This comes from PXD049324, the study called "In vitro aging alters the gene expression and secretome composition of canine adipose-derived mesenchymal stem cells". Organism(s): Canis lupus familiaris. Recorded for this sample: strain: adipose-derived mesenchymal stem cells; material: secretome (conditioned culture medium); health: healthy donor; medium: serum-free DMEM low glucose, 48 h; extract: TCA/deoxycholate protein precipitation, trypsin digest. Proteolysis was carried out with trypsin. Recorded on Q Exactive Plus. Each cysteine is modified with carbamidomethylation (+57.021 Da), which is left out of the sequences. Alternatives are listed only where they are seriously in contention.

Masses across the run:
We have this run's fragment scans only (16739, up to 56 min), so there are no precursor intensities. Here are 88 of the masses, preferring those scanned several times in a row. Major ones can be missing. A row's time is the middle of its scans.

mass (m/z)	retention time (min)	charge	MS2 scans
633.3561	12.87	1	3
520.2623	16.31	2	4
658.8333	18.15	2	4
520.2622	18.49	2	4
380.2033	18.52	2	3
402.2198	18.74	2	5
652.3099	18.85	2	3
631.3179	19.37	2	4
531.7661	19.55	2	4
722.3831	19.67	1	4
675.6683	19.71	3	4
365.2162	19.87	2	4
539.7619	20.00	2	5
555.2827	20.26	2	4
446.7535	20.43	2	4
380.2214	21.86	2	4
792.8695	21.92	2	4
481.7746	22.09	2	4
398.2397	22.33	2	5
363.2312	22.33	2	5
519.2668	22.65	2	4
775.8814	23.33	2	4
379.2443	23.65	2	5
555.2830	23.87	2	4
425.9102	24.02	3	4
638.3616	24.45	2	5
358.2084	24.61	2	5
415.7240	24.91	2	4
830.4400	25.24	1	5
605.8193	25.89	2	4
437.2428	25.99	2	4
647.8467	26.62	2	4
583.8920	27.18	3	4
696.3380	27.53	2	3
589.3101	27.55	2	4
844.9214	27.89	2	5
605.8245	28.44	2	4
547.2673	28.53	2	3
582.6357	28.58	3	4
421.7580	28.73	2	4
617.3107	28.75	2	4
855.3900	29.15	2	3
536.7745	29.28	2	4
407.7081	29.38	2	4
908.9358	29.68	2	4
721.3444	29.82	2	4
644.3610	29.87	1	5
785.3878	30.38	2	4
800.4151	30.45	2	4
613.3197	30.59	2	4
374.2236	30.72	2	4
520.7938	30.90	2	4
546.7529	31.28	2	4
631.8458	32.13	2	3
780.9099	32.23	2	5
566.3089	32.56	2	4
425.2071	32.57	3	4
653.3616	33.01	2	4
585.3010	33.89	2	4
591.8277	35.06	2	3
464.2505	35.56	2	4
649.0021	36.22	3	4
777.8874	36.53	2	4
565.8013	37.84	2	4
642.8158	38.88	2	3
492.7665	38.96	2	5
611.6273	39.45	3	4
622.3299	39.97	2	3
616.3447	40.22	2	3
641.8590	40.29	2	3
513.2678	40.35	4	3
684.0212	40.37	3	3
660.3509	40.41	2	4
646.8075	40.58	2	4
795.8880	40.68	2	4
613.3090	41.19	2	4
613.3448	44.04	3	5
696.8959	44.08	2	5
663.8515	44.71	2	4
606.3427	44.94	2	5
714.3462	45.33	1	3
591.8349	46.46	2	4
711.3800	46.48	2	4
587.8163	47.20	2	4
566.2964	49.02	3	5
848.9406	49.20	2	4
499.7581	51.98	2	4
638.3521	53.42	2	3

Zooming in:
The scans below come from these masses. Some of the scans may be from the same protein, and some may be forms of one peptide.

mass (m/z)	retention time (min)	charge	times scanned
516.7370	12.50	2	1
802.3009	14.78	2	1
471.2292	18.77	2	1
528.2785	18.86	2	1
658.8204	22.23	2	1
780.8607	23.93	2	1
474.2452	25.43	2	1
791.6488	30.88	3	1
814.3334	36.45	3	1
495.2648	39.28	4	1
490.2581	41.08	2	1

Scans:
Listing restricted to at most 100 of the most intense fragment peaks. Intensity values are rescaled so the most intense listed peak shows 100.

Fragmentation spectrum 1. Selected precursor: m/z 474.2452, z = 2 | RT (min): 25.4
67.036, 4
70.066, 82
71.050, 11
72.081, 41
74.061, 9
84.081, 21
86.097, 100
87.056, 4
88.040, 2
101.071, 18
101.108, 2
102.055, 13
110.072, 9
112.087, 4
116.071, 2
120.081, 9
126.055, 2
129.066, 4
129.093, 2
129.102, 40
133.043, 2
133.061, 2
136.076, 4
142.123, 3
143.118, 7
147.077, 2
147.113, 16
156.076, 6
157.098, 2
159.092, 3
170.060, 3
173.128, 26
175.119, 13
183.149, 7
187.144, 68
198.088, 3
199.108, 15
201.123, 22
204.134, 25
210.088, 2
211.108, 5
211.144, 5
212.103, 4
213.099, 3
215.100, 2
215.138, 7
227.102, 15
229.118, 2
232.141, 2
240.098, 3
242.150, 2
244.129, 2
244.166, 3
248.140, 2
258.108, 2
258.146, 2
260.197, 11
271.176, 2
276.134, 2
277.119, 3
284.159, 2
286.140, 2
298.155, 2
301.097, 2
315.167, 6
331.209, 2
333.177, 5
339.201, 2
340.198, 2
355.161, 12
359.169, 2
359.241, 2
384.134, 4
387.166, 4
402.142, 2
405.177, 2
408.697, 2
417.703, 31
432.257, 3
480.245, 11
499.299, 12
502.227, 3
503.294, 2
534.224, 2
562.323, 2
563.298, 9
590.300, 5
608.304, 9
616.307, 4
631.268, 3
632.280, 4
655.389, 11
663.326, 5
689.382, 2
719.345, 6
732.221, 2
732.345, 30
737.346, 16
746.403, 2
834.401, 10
Assignments: 147.113: y1, 204.134: y2, 333.177: y3, 480.245: y4, 608.304: y5, 737.346: y6, 834.401: y7, 417.703: y7++, 211.144: b2, 129.102: y1-H2O, 315.167: y3-H2O, 408.697: y7-H2O++, 183.149: a2, 355.161: int PEQ, 387.166: int EQF-H2O, 405.177: int EQF, 502.227: int PEQF, 631.268: int PEQFE, 70.066: immonium P, 84.081: immonium K-NH3, 86.097: immonium L/I, 101.071: immonium Q, 101.108: immonium K, 102.055: immonium E, 120.081: immonium F
Best candidate: LPEQFEGK
Posterior probability: 0.99
Protein: Laminin subunit alpha-2 (LAMA2, A0A8I3RRA4)

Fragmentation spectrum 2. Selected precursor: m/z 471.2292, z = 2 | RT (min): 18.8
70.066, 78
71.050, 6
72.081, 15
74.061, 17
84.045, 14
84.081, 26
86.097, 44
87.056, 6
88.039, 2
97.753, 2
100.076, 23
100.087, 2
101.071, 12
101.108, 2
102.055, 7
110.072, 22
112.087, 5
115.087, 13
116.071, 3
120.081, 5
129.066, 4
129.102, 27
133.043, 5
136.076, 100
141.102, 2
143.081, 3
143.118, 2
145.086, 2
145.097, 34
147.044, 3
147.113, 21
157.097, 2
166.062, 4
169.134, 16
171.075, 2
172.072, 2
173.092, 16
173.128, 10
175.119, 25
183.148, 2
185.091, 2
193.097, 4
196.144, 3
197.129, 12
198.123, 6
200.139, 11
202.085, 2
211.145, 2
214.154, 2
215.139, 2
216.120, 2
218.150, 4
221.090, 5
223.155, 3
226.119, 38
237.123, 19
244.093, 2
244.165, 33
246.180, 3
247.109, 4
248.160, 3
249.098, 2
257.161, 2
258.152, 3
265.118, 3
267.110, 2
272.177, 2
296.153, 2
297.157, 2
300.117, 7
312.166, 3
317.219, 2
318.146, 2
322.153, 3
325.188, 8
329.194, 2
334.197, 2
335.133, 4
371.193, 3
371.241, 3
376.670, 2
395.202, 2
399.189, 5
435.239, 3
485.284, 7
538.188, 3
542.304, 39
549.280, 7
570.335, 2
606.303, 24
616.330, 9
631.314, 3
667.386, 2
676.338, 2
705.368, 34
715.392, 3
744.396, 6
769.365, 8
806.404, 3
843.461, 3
Assignments: 175.119: y1, 322.153: y2, 435.239: y3, 549.280: y4, 606.303: y5, 769.365: y6, 173.092: b2, 371.241: y3-CH4SO, 485.284: y4-CH4SO, 542.304: y5-CH4SO, 705.368: y6-CH4SO, 376.670: y6-NH3++, 318.146: b3-H2O, 145.097: a2, 335.133: int YGN, 74.061: immonium T, 86.097: immonium L/I, 87.056: immonium N, 112.087: immonium R-NH3, 136.076: immonium Y
Best candidate: ATYGNIM[Oxidation]R
Posterior probability: 0.99
Protein: Laminin subunit alpha-2 (LAMA2, A0A8I3RRA4)

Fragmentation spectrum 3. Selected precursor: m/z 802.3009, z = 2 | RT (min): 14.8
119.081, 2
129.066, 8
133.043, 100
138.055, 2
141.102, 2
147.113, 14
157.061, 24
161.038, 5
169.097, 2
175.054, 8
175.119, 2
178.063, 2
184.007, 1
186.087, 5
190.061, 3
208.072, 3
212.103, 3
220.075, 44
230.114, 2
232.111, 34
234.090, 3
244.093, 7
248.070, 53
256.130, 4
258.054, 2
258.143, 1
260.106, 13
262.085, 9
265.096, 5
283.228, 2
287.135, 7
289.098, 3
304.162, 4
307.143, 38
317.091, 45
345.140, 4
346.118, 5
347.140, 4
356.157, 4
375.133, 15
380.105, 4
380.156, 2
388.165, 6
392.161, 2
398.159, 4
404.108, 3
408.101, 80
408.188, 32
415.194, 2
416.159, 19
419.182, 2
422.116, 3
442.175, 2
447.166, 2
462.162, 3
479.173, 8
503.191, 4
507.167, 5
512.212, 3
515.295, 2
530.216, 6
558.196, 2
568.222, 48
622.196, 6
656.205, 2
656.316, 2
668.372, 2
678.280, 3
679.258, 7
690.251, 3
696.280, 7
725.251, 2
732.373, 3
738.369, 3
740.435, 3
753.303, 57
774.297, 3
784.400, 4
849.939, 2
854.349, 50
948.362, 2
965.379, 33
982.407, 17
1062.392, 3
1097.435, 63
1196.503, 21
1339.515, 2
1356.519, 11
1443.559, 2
Assignments: 147.113: y1, 307.143: y2, 408.188: y3, 568.222: y4, 696.280: y5, 753.303: y6, 854.349: y7, 982.407: y8, 1097.435: y9, 1196.503: y10, 1443.559: y12, 248.070: b2, 408.101: b3, 507.167: b4, 622.196: b5, 679.258: y5-NH3, 965.379: y8-NH3, 1339.515: y11-NH3, 133.043: a1, 220.075: a2, 380.105: a3, 479.173: a4, 186.087: int GQ, 212.103: int QT-H2O, 230.114: int QT, 232.111: int CV-CO, 234.090: int CT-CO, 244.093: int DQ, 260.106: int CV, 262.085: int CT, 287.135: int QTG, 289.098: int QC, 345.140: int DQT, 346.118: int GQC, 347.140: int SCV, 375.133: int CVD, 404.108: int CTC-H2O, 415.194: int QTGQ, 422.116: int CTC, 447.166: int TGQC, 462.162: int SCVD, 503.191: int CVDQ
Best candidate: CSCVDQTGQCTCK
Posterior probability: 0.99
Protein: Laminin subunit alpha-2 (LAMA2, A0A8I3RRA4)

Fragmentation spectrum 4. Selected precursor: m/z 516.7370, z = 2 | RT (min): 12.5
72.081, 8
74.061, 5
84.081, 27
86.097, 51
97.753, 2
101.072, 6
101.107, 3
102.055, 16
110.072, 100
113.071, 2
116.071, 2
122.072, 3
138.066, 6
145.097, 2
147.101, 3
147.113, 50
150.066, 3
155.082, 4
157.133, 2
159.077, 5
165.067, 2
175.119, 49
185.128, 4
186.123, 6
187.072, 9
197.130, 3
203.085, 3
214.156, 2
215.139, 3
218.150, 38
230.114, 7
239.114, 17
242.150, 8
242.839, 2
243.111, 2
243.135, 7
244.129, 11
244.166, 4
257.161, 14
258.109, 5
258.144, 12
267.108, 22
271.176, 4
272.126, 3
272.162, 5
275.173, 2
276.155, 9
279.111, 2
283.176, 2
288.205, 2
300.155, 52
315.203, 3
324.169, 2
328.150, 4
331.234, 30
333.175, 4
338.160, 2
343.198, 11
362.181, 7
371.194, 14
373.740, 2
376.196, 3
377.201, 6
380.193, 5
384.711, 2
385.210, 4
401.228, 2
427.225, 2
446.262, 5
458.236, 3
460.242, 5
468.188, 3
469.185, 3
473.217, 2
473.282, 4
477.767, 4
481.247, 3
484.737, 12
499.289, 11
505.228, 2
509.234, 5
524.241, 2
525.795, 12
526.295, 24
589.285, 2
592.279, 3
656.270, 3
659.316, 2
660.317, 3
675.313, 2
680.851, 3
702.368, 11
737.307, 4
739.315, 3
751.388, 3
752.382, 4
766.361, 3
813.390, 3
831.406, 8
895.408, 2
Assignments: 147.113: y1, 276.155: y2, 377.201: y3, 524.241: y4, 766.361: y6, 895.408: y7, 267.108: b2, 380.193: b3, 509.234: b4, 656.270: b5, 258.144: y2-H2O, 460.242: y4-CH4SO, 589.285: y5-CH4SO, 702.368: y6-CH4SO, 831.406: y7-CH4SO, 362.181: b3-H2O, 239.114: a2, 484.737: parent-CH4SO++, 74.061: immonium T, 84.081: immonium K-NH3, 86.097: immonium L/I, 101.107: immonium K, 102.055: immonium E, 110.072: immonium H
Best candidate: HEIEM[Oxidation]TEK
Posterior probability: 0.99
Protein: Laminin subunit alpha-2 (LAMA2, A0A8I3RRA4)

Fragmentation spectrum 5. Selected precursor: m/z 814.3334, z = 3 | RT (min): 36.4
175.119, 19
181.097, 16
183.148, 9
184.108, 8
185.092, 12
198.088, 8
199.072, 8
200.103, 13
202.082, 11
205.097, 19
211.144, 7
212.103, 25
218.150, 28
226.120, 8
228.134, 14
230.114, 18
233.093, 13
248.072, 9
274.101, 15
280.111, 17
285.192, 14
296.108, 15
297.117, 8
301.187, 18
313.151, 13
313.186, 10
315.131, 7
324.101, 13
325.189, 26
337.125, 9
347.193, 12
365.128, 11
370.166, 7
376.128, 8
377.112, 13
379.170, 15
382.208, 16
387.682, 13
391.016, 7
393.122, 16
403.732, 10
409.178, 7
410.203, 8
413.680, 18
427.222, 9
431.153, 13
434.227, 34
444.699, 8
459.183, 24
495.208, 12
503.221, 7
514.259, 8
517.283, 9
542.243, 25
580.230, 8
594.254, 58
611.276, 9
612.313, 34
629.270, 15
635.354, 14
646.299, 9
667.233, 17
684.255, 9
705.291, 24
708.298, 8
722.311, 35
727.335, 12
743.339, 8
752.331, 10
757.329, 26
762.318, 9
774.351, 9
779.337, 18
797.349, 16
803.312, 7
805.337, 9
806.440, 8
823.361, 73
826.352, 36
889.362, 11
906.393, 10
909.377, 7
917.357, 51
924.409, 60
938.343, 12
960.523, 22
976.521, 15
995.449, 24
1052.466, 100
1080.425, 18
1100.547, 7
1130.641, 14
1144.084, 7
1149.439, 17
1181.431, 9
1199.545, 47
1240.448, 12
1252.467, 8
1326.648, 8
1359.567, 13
Assignments: 218.150: y2, 347.193: y3, 434.227: y4, 594.254: y5, 722.311: y6, 823.361: y7, 924.409: y8, 995.449: y9, 1052.466: y10, 1199.545: y11, 1359.567: y12, 212.103: b2, 325.189: b3, 382.208: b4, 542.243: b5, 629.270: b6, 757.329: b7, 917.357: b8, 1080.425: b9, 1240.448: b10, 705.291: y6-NH3, 906.393: y8-H2O, 184.108: a2, 889.362: a8, 183.148: int PL-CO, 205.097: int FG, 211.144: int PL, 230.114: int TQ, 248.072: int CS, 296.108: int CY-CO, 324.101: int CY, 365.128: int CFG, 376.128: int CSQ, 377.112: int CSE
Best candidate: NPLGCSQCYCFGATTQCSEAK as its M+2 isotope
Posterior probability: 0.98
Protein: Laminin subunit alpha-2 (LAMA2, A0A8I3RRA4)

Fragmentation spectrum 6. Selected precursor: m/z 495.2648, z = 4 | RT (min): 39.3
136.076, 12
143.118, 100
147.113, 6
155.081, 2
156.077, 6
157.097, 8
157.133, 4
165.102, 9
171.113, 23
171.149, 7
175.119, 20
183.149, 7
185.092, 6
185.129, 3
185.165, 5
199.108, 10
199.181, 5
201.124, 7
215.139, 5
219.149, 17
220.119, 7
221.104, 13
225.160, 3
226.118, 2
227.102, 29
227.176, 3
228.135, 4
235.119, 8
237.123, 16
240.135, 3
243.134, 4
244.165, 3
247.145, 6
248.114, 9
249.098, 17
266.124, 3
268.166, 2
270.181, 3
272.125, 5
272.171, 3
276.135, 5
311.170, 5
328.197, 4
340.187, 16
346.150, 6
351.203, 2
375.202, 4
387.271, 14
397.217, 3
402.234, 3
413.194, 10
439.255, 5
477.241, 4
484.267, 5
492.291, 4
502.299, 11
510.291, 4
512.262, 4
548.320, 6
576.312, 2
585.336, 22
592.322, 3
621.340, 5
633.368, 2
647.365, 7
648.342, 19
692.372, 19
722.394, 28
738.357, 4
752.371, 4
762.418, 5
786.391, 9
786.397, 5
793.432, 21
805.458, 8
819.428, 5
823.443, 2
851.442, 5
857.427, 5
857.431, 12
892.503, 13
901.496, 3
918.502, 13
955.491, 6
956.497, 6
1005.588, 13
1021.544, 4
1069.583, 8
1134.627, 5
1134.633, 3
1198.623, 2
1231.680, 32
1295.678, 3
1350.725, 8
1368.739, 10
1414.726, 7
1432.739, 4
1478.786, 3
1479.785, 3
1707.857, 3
Assignments: 175.119: y1, 387.271: y3, 502.299: y4, 786.391: y6, 857.431: y7, 956.497: y8, 1069.583: y9, 1198.623: y10, 1295.678: y11, 648.342: y11++, 1432.739: y12, 1707.857: y14, 171.113: b2, 270.181: b3, 1021.544: b9, 585.336: y5-CH4SO, 722.394: y6-CH4SO, 793.432: y7-CH4SO, 892.503: y8-CH4SO, 1005.588: y9-CH4SO, 1134.627: y10-CH4SO, 1231.680: y11-CH4SO, 1368.739: y12-CH4SO, 1414.726: y12-H2O, 143.118: a2, 340.187: int PEI, 375.202: int VFQ, 413.194: int FQH, 439.255: int PEIV, 510.291: int PEIVA, 512.262: int VFQH
Best candidate: GIVFQHPEIVAHM[Oxidation]DLVR as its M+1 isotope
Posterior probability: 0.98
Protein: Laminin subunit alpha-2 (LAMA2, A0A8I3RRA4)

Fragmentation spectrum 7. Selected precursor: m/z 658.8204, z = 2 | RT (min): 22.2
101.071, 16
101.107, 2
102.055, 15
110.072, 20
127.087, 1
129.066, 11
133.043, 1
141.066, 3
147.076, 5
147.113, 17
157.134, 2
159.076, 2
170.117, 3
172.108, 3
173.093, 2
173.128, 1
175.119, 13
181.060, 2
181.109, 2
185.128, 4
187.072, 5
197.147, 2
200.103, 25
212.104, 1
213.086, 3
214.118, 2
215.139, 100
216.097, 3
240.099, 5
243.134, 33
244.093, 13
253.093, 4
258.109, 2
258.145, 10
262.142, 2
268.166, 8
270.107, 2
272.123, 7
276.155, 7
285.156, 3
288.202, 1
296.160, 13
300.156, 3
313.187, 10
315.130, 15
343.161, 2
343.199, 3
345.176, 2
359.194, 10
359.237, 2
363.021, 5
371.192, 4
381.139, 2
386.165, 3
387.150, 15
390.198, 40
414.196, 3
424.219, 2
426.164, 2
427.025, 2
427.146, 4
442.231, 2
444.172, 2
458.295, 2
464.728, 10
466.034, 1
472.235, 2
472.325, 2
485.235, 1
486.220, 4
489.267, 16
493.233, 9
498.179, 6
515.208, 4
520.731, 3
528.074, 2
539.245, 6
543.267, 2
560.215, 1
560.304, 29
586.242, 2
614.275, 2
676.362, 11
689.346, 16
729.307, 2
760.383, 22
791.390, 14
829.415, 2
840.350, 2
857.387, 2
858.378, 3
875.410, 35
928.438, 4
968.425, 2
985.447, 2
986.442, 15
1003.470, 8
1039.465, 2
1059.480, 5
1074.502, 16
Assignments: 147.113: y1, 276.155: y2, 390.198: y3, 489.267: y4, 560.304: y5, 689.346: y6, 345.176: y6++, 760.383: y7, 875.410: y8, 1003.470: y9, 1074.502: y10, 243.134: b2, 442.231: b4, 258.145: y2-H2O, 472.235: y4-NH3, 858.378: y8-NH3, 986.442: y9-NH3, 493.233: y9-H2O++, 296.160: b3-H2O, 424.219: b4-H2O, 539.245: b5-H2O, 102.055: a1, 215.139: a2, 157.134: int LA-CO, 159.076: int DA-CO, 172.108: int AQ-CO, 185.128: int LA, 187.072: int DA, 200.103: int AQ, 214.118: int VN, 216.097: int QD-CO, 244.093: int QD, 272.123: int AEA, 285.156: int AVN, 300.156: int EAV, 313.187: int LAQ, 315.130: int AQD, 343.161: int VNE, 371.192: int AEAV, 386.165: int AQDA, 387.150: int DAEA, 414.196: int EAVN, 444.172: int QDAE, 101.071: immonium Q, 101.107: immonium K
Best candidate: ELAQDAEAVNEK
Posterior probability: 0.99
Protein: Laminin subunit alpha-2 (LAMA2, A0A8I3RRA4)

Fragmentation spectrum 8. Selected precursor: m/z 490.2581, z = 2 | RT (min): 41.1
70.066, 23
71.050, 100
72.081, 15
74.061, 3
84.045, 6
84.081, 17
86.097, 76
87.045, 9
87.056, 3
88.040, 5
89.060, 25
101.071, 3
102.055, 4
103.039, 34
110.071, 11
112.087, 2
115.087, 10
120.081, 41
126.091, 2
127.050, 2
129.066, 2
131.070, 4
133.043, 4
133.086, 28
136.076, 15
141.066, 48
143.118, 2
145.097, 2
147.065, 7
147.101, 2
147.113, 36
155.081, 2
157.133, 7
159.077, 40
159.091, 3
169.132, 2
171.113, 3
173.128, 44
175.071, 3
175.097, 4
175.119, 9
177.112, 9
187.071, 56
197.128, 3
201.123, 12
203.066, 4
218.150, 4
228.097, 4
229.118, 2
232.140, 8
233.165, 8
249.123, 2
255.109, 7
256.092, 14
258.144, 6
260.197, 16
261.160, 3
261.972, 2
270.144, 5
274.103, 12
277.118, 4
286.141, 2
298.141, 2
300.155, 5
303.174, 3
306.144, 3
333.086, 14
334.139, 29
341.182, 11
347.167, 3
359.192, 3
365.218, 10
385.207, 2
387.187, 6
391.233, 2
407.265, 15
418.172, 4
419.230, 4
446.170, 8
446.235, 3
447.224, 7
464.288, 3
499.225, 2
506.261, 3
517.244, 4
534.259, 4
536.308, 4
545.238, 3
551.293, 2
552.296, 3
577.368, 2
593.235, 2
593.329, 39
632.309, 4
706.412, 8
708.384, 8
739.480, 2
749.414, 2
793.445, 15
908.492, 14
Assignments: 147.113: y1, 260.197: y2, 407.265: y3, 536.308: y4, 593.329: y5, 706.412: y6, 793.445: y7, 187.071: b2, 274.103: b3, 387.187: b4, 256.092: b3-H2O, 159.077: a2, 359.192: a4, 258.144: int SLG, 300.155: int LGE, 334.139: int GEF, 447.224: int LGEF, 84.045: immonium E-H2O, 84.081: immonium K-NH3, 86.097: immonium L/I, 88.040: immonium D, 102.055: immonium E, 120.081: immonium F
Best candidate: ADSLGEFIK
Posterior probability: 0.99
Protein: Laminin subunit alpha-2 (LAMA2, A0A8I3RRA4)

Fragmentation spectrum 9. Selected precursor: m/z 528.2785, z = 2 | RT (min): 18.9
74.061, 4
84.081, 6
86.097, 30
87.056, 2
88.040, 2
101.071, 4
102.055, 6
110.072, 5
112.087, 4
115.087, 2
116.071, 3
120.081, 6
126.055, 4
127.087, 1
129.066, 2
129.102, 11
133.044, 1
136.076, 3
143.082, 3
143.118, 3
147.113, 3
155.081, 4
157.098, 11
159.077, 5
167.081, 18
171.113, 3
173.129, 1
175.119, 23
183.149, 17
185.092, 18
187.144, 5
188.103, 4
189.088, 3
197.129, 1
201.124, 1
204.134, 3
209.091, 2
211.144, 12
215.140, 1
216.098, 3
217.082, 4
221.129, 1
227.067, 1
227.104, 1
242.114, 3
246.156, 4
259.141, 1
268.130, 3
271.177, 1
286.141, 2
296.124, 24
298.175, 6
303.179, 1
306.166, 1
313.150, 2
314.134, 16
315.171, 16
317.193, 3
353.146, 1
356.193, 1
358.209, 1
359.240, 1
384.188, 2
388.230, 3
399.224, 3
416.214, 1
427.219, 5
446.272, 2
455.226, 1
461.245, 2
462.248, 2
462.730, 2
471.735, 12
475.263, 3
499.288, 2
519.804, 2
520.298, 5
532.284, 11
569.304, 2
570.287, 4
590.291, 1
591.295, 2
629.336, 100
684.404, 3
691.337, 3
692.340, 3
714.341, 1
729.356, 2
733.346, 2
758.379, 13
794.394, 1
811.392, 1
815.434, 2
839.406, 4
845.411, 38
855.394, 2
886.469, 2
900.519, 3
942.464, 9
Assignments: 175.119: y1, 246.156: y2, 317.193: y3, 388.230: y4, 475.263: y5, 532.284: y6, 629.336: y7, 315.171: y7++, 758.379: y8, 845.411: y9, 942.464: y10, 471.735: y10++, 211.144: b2, 298.175: b3, 427.219: b4, 306.166: y7-H2O++, 462.730: y10-H2O++, 183.149: a2, 399.224: a4, 115.087: int AA-CO, 127.087: int PG-CO, 143.082: int AA, 155.081: int PG, 157.098: int PS-CO, 159.077: int SA, 167.081: int PS-H2O, 185.092: int PS, 189.088: int SE-CO, 209.091: int EP-H2O, 216.098: int GSA, 217.082: int SE, 227.104: int EP, 242.114: int PGS, 296.124: int PSE-H2O, 313.150: int PGSA, 314.134: int PSE, 384.188: int PGSAA, 455.226: int PGSAAA, 86.097: immonium L/I, 102.055: immonium E, 112.087: immonium R-NH3
Best candidate: LPSEPGSAAAR
Posterior probability: 0.99
Protein: Laminin subunit alpha-2 (LAMA2, A0A8I3RRA4)

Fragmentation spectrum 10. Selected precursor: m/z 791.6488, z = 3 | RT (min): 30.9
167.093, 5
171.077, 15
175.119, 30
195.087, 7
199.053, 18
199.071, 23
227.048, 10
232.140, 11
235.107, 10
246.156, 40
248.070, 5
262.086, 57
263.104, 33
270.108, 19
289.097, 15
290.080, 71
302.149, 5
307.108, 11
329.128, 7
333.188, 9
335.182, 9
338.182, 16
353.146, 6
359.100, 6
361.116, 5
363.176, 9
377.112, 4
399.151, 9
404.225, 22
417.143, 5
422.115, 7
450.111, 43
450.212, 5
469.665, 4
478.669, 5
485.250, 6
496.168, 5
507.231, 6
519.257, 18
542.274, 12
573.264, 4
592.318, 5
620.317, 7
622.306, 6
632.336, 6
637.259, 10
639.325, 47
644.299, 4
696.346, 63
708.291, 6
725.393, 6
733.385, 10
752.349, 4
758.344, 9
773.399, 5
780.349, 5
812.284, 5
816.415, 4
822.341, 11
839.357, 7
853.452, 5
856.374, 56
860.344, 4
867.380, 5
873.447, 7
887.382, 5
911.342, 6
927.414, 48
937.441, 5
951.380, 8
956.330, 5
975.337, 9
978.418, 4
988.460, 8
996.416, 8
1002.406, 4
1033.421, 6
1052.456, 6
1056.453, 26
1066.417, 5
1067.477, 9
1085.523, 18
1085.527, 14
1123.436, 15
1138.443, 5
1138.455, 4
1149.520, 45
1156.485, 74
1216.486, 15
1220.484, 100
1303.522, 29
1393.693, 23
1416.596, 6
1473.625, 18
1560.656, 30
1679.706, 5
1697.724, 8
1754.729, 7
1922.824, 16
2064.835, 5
Assignments: 175.119: y1, 338.182: y2, 485.250: y3, 542.274: y4, 639.325: y5, 696.346: y6, 856.374: y7, 927.414: y8, 1056.453: y9, 1216.486: y10, 1303.522: y11, 1416.596: y12, 1473.625: y13, 1560.656: y14, 1697.724: y15, 1754.729: y16, 1922.824: y18, 290.080: b2, 450.111: b3, 812.284: b7, 956.330: b9, 478.669: b9++, 839.357: y7-NH3, 1679.706: y15-H2O, 2064.835: y19-H2O, 1033.421: y19-NH3++, 469.665: b9-H2O++, 1138.443: b11-H2O, 262.086: a2, 422.115: a3, 167.093: int GH-CO, 195.087: int GH, 248.070: int SC, 289.097: int ACG, 302.149: int PGF, 329.128: int CPA, 359.100: int SCE-H2O, 361.116: int CEA, 363.176: int PAGH, 377.112: int SCE, 450.212: int PAGHS, 507.231: int PAGHSG
Best candidate: CECPAGHSGLSCEACGPGFYR as its M+1 isotope
Posterior probability: 0.99
Protein: Laminin subunit alpha-2 (LAMA2, A0A8I3RRA4)

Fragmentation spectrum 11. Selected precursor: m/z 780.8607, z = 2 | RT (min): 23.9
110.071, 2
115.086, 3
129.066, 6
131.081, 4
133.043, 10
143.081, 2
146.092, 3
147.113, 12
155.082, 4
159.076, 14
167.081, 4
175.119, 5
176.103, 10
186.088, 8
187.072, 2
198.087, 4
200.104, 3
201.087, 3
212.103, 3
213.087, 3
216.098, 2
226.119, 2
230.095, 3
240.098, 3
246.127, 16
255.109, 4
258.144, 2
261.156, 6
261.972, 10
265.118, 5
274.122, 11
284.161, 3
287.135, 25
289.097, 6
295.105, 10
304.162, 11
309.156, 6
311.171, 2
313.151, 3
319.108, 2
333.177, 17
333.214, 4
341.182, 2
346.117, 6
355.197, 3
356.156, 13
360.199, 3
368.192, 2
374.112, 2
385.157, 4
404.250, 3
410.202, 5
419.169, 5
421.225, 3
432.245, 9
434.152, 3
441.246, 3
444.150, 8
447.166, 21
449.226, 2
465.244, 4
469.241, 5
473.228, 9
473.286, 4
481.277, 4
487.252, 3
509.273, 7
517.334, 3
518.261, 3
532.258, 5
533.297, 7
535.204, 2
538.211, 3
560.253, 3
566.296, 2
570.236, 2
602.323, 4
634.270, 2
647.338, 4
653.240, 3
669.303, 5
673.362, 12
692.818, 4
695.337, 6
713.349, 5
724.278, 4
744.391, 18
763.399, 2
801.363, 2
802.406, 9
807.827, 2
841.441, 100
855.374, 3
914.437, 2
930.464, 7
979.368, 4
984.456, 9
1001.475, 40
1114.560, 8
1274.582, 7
Assignments: 147.113: y1, 333.177: y3, 432.245: y4, 533.297: y5, 647.338: y6, 744.391: y7, 841.441: y8, 421.225: y8++, 1001.475: y9, 1114.560: y10, 1274.582: y11, 159.076: b2, 287.135: b3, 447.166: b4, 560.253: b5, 258.144: y2-H2O, 984.456: y9-NH3, 692.818: y12-H2O++, 131.081: a2, 419.169: a4, 532.258: a5, 186.088: int GQ, 187.072: int GE, 198.087: int NT-H2O, 212.103: int PN, 216.098: int NT, 246.127: int CI-CO, 274.122: int CI, 289.097: int QC, 309.156: int PPN, 313.151: int PNT, 346.117: int GQC, 410.202: int PPNT, 434.152: int CIC, 469.241: int PNTVG, 509.273: int PPNTV, 566.296: int PPNTVG, 133.043: immonium C(cam)
Best candidate: TGQCICPPNTVGEK
Posterior probability: 0.99
Protein: Laminin subunit alpha-2 (LAMA2, A0A8I3RRA4)

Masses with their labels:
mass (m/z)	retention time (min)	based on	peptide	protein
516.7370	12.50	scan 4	HEIEM[Oxidation]TEK	LAMA2
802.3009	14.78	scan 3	CSCVDQTGQCTCK	LAMA2
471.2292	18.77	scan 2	ATYGNIM[Oxidation]R	LAMA2
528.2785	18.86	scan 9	LPSEPGSAAAR	LAMA2
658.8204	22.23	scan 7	ELAQDAEAVNEK	LAMA2
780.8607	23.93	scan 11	TGQCICPPNTVGEK	LAMA2
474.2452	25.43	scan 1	LPEQFEGK	LAMA2
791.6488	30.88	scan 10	CECPAGHSGLSCEACGPGFYR as its M+1 isotope	LAMA2
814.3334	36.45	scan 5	NPLGCSQCYCFGATTQCSEAK as its M+2 isotope	LAMA2
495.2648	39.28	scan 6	GIVFQHPEIVAHM[Oxidation]DLVR as its M+1 isotope	LAMA2
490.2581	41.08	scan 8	ADSLGEFIK	LAMA2

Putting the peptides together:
- Scans 1, 2, 3, 4, 5, 6, 7, 8, 9, 10 and 11: 11 peptides of Laminin subunit alpha-2 (LAMA2, A0A8I3RRA4). These scans cover residues 1024-1037, 1122-1134, 1156-1176, 1206-1222, 1234-1241, 1299-1306, 1340-1347, 1377-1408 and 1672-1692 of its 3119 residues.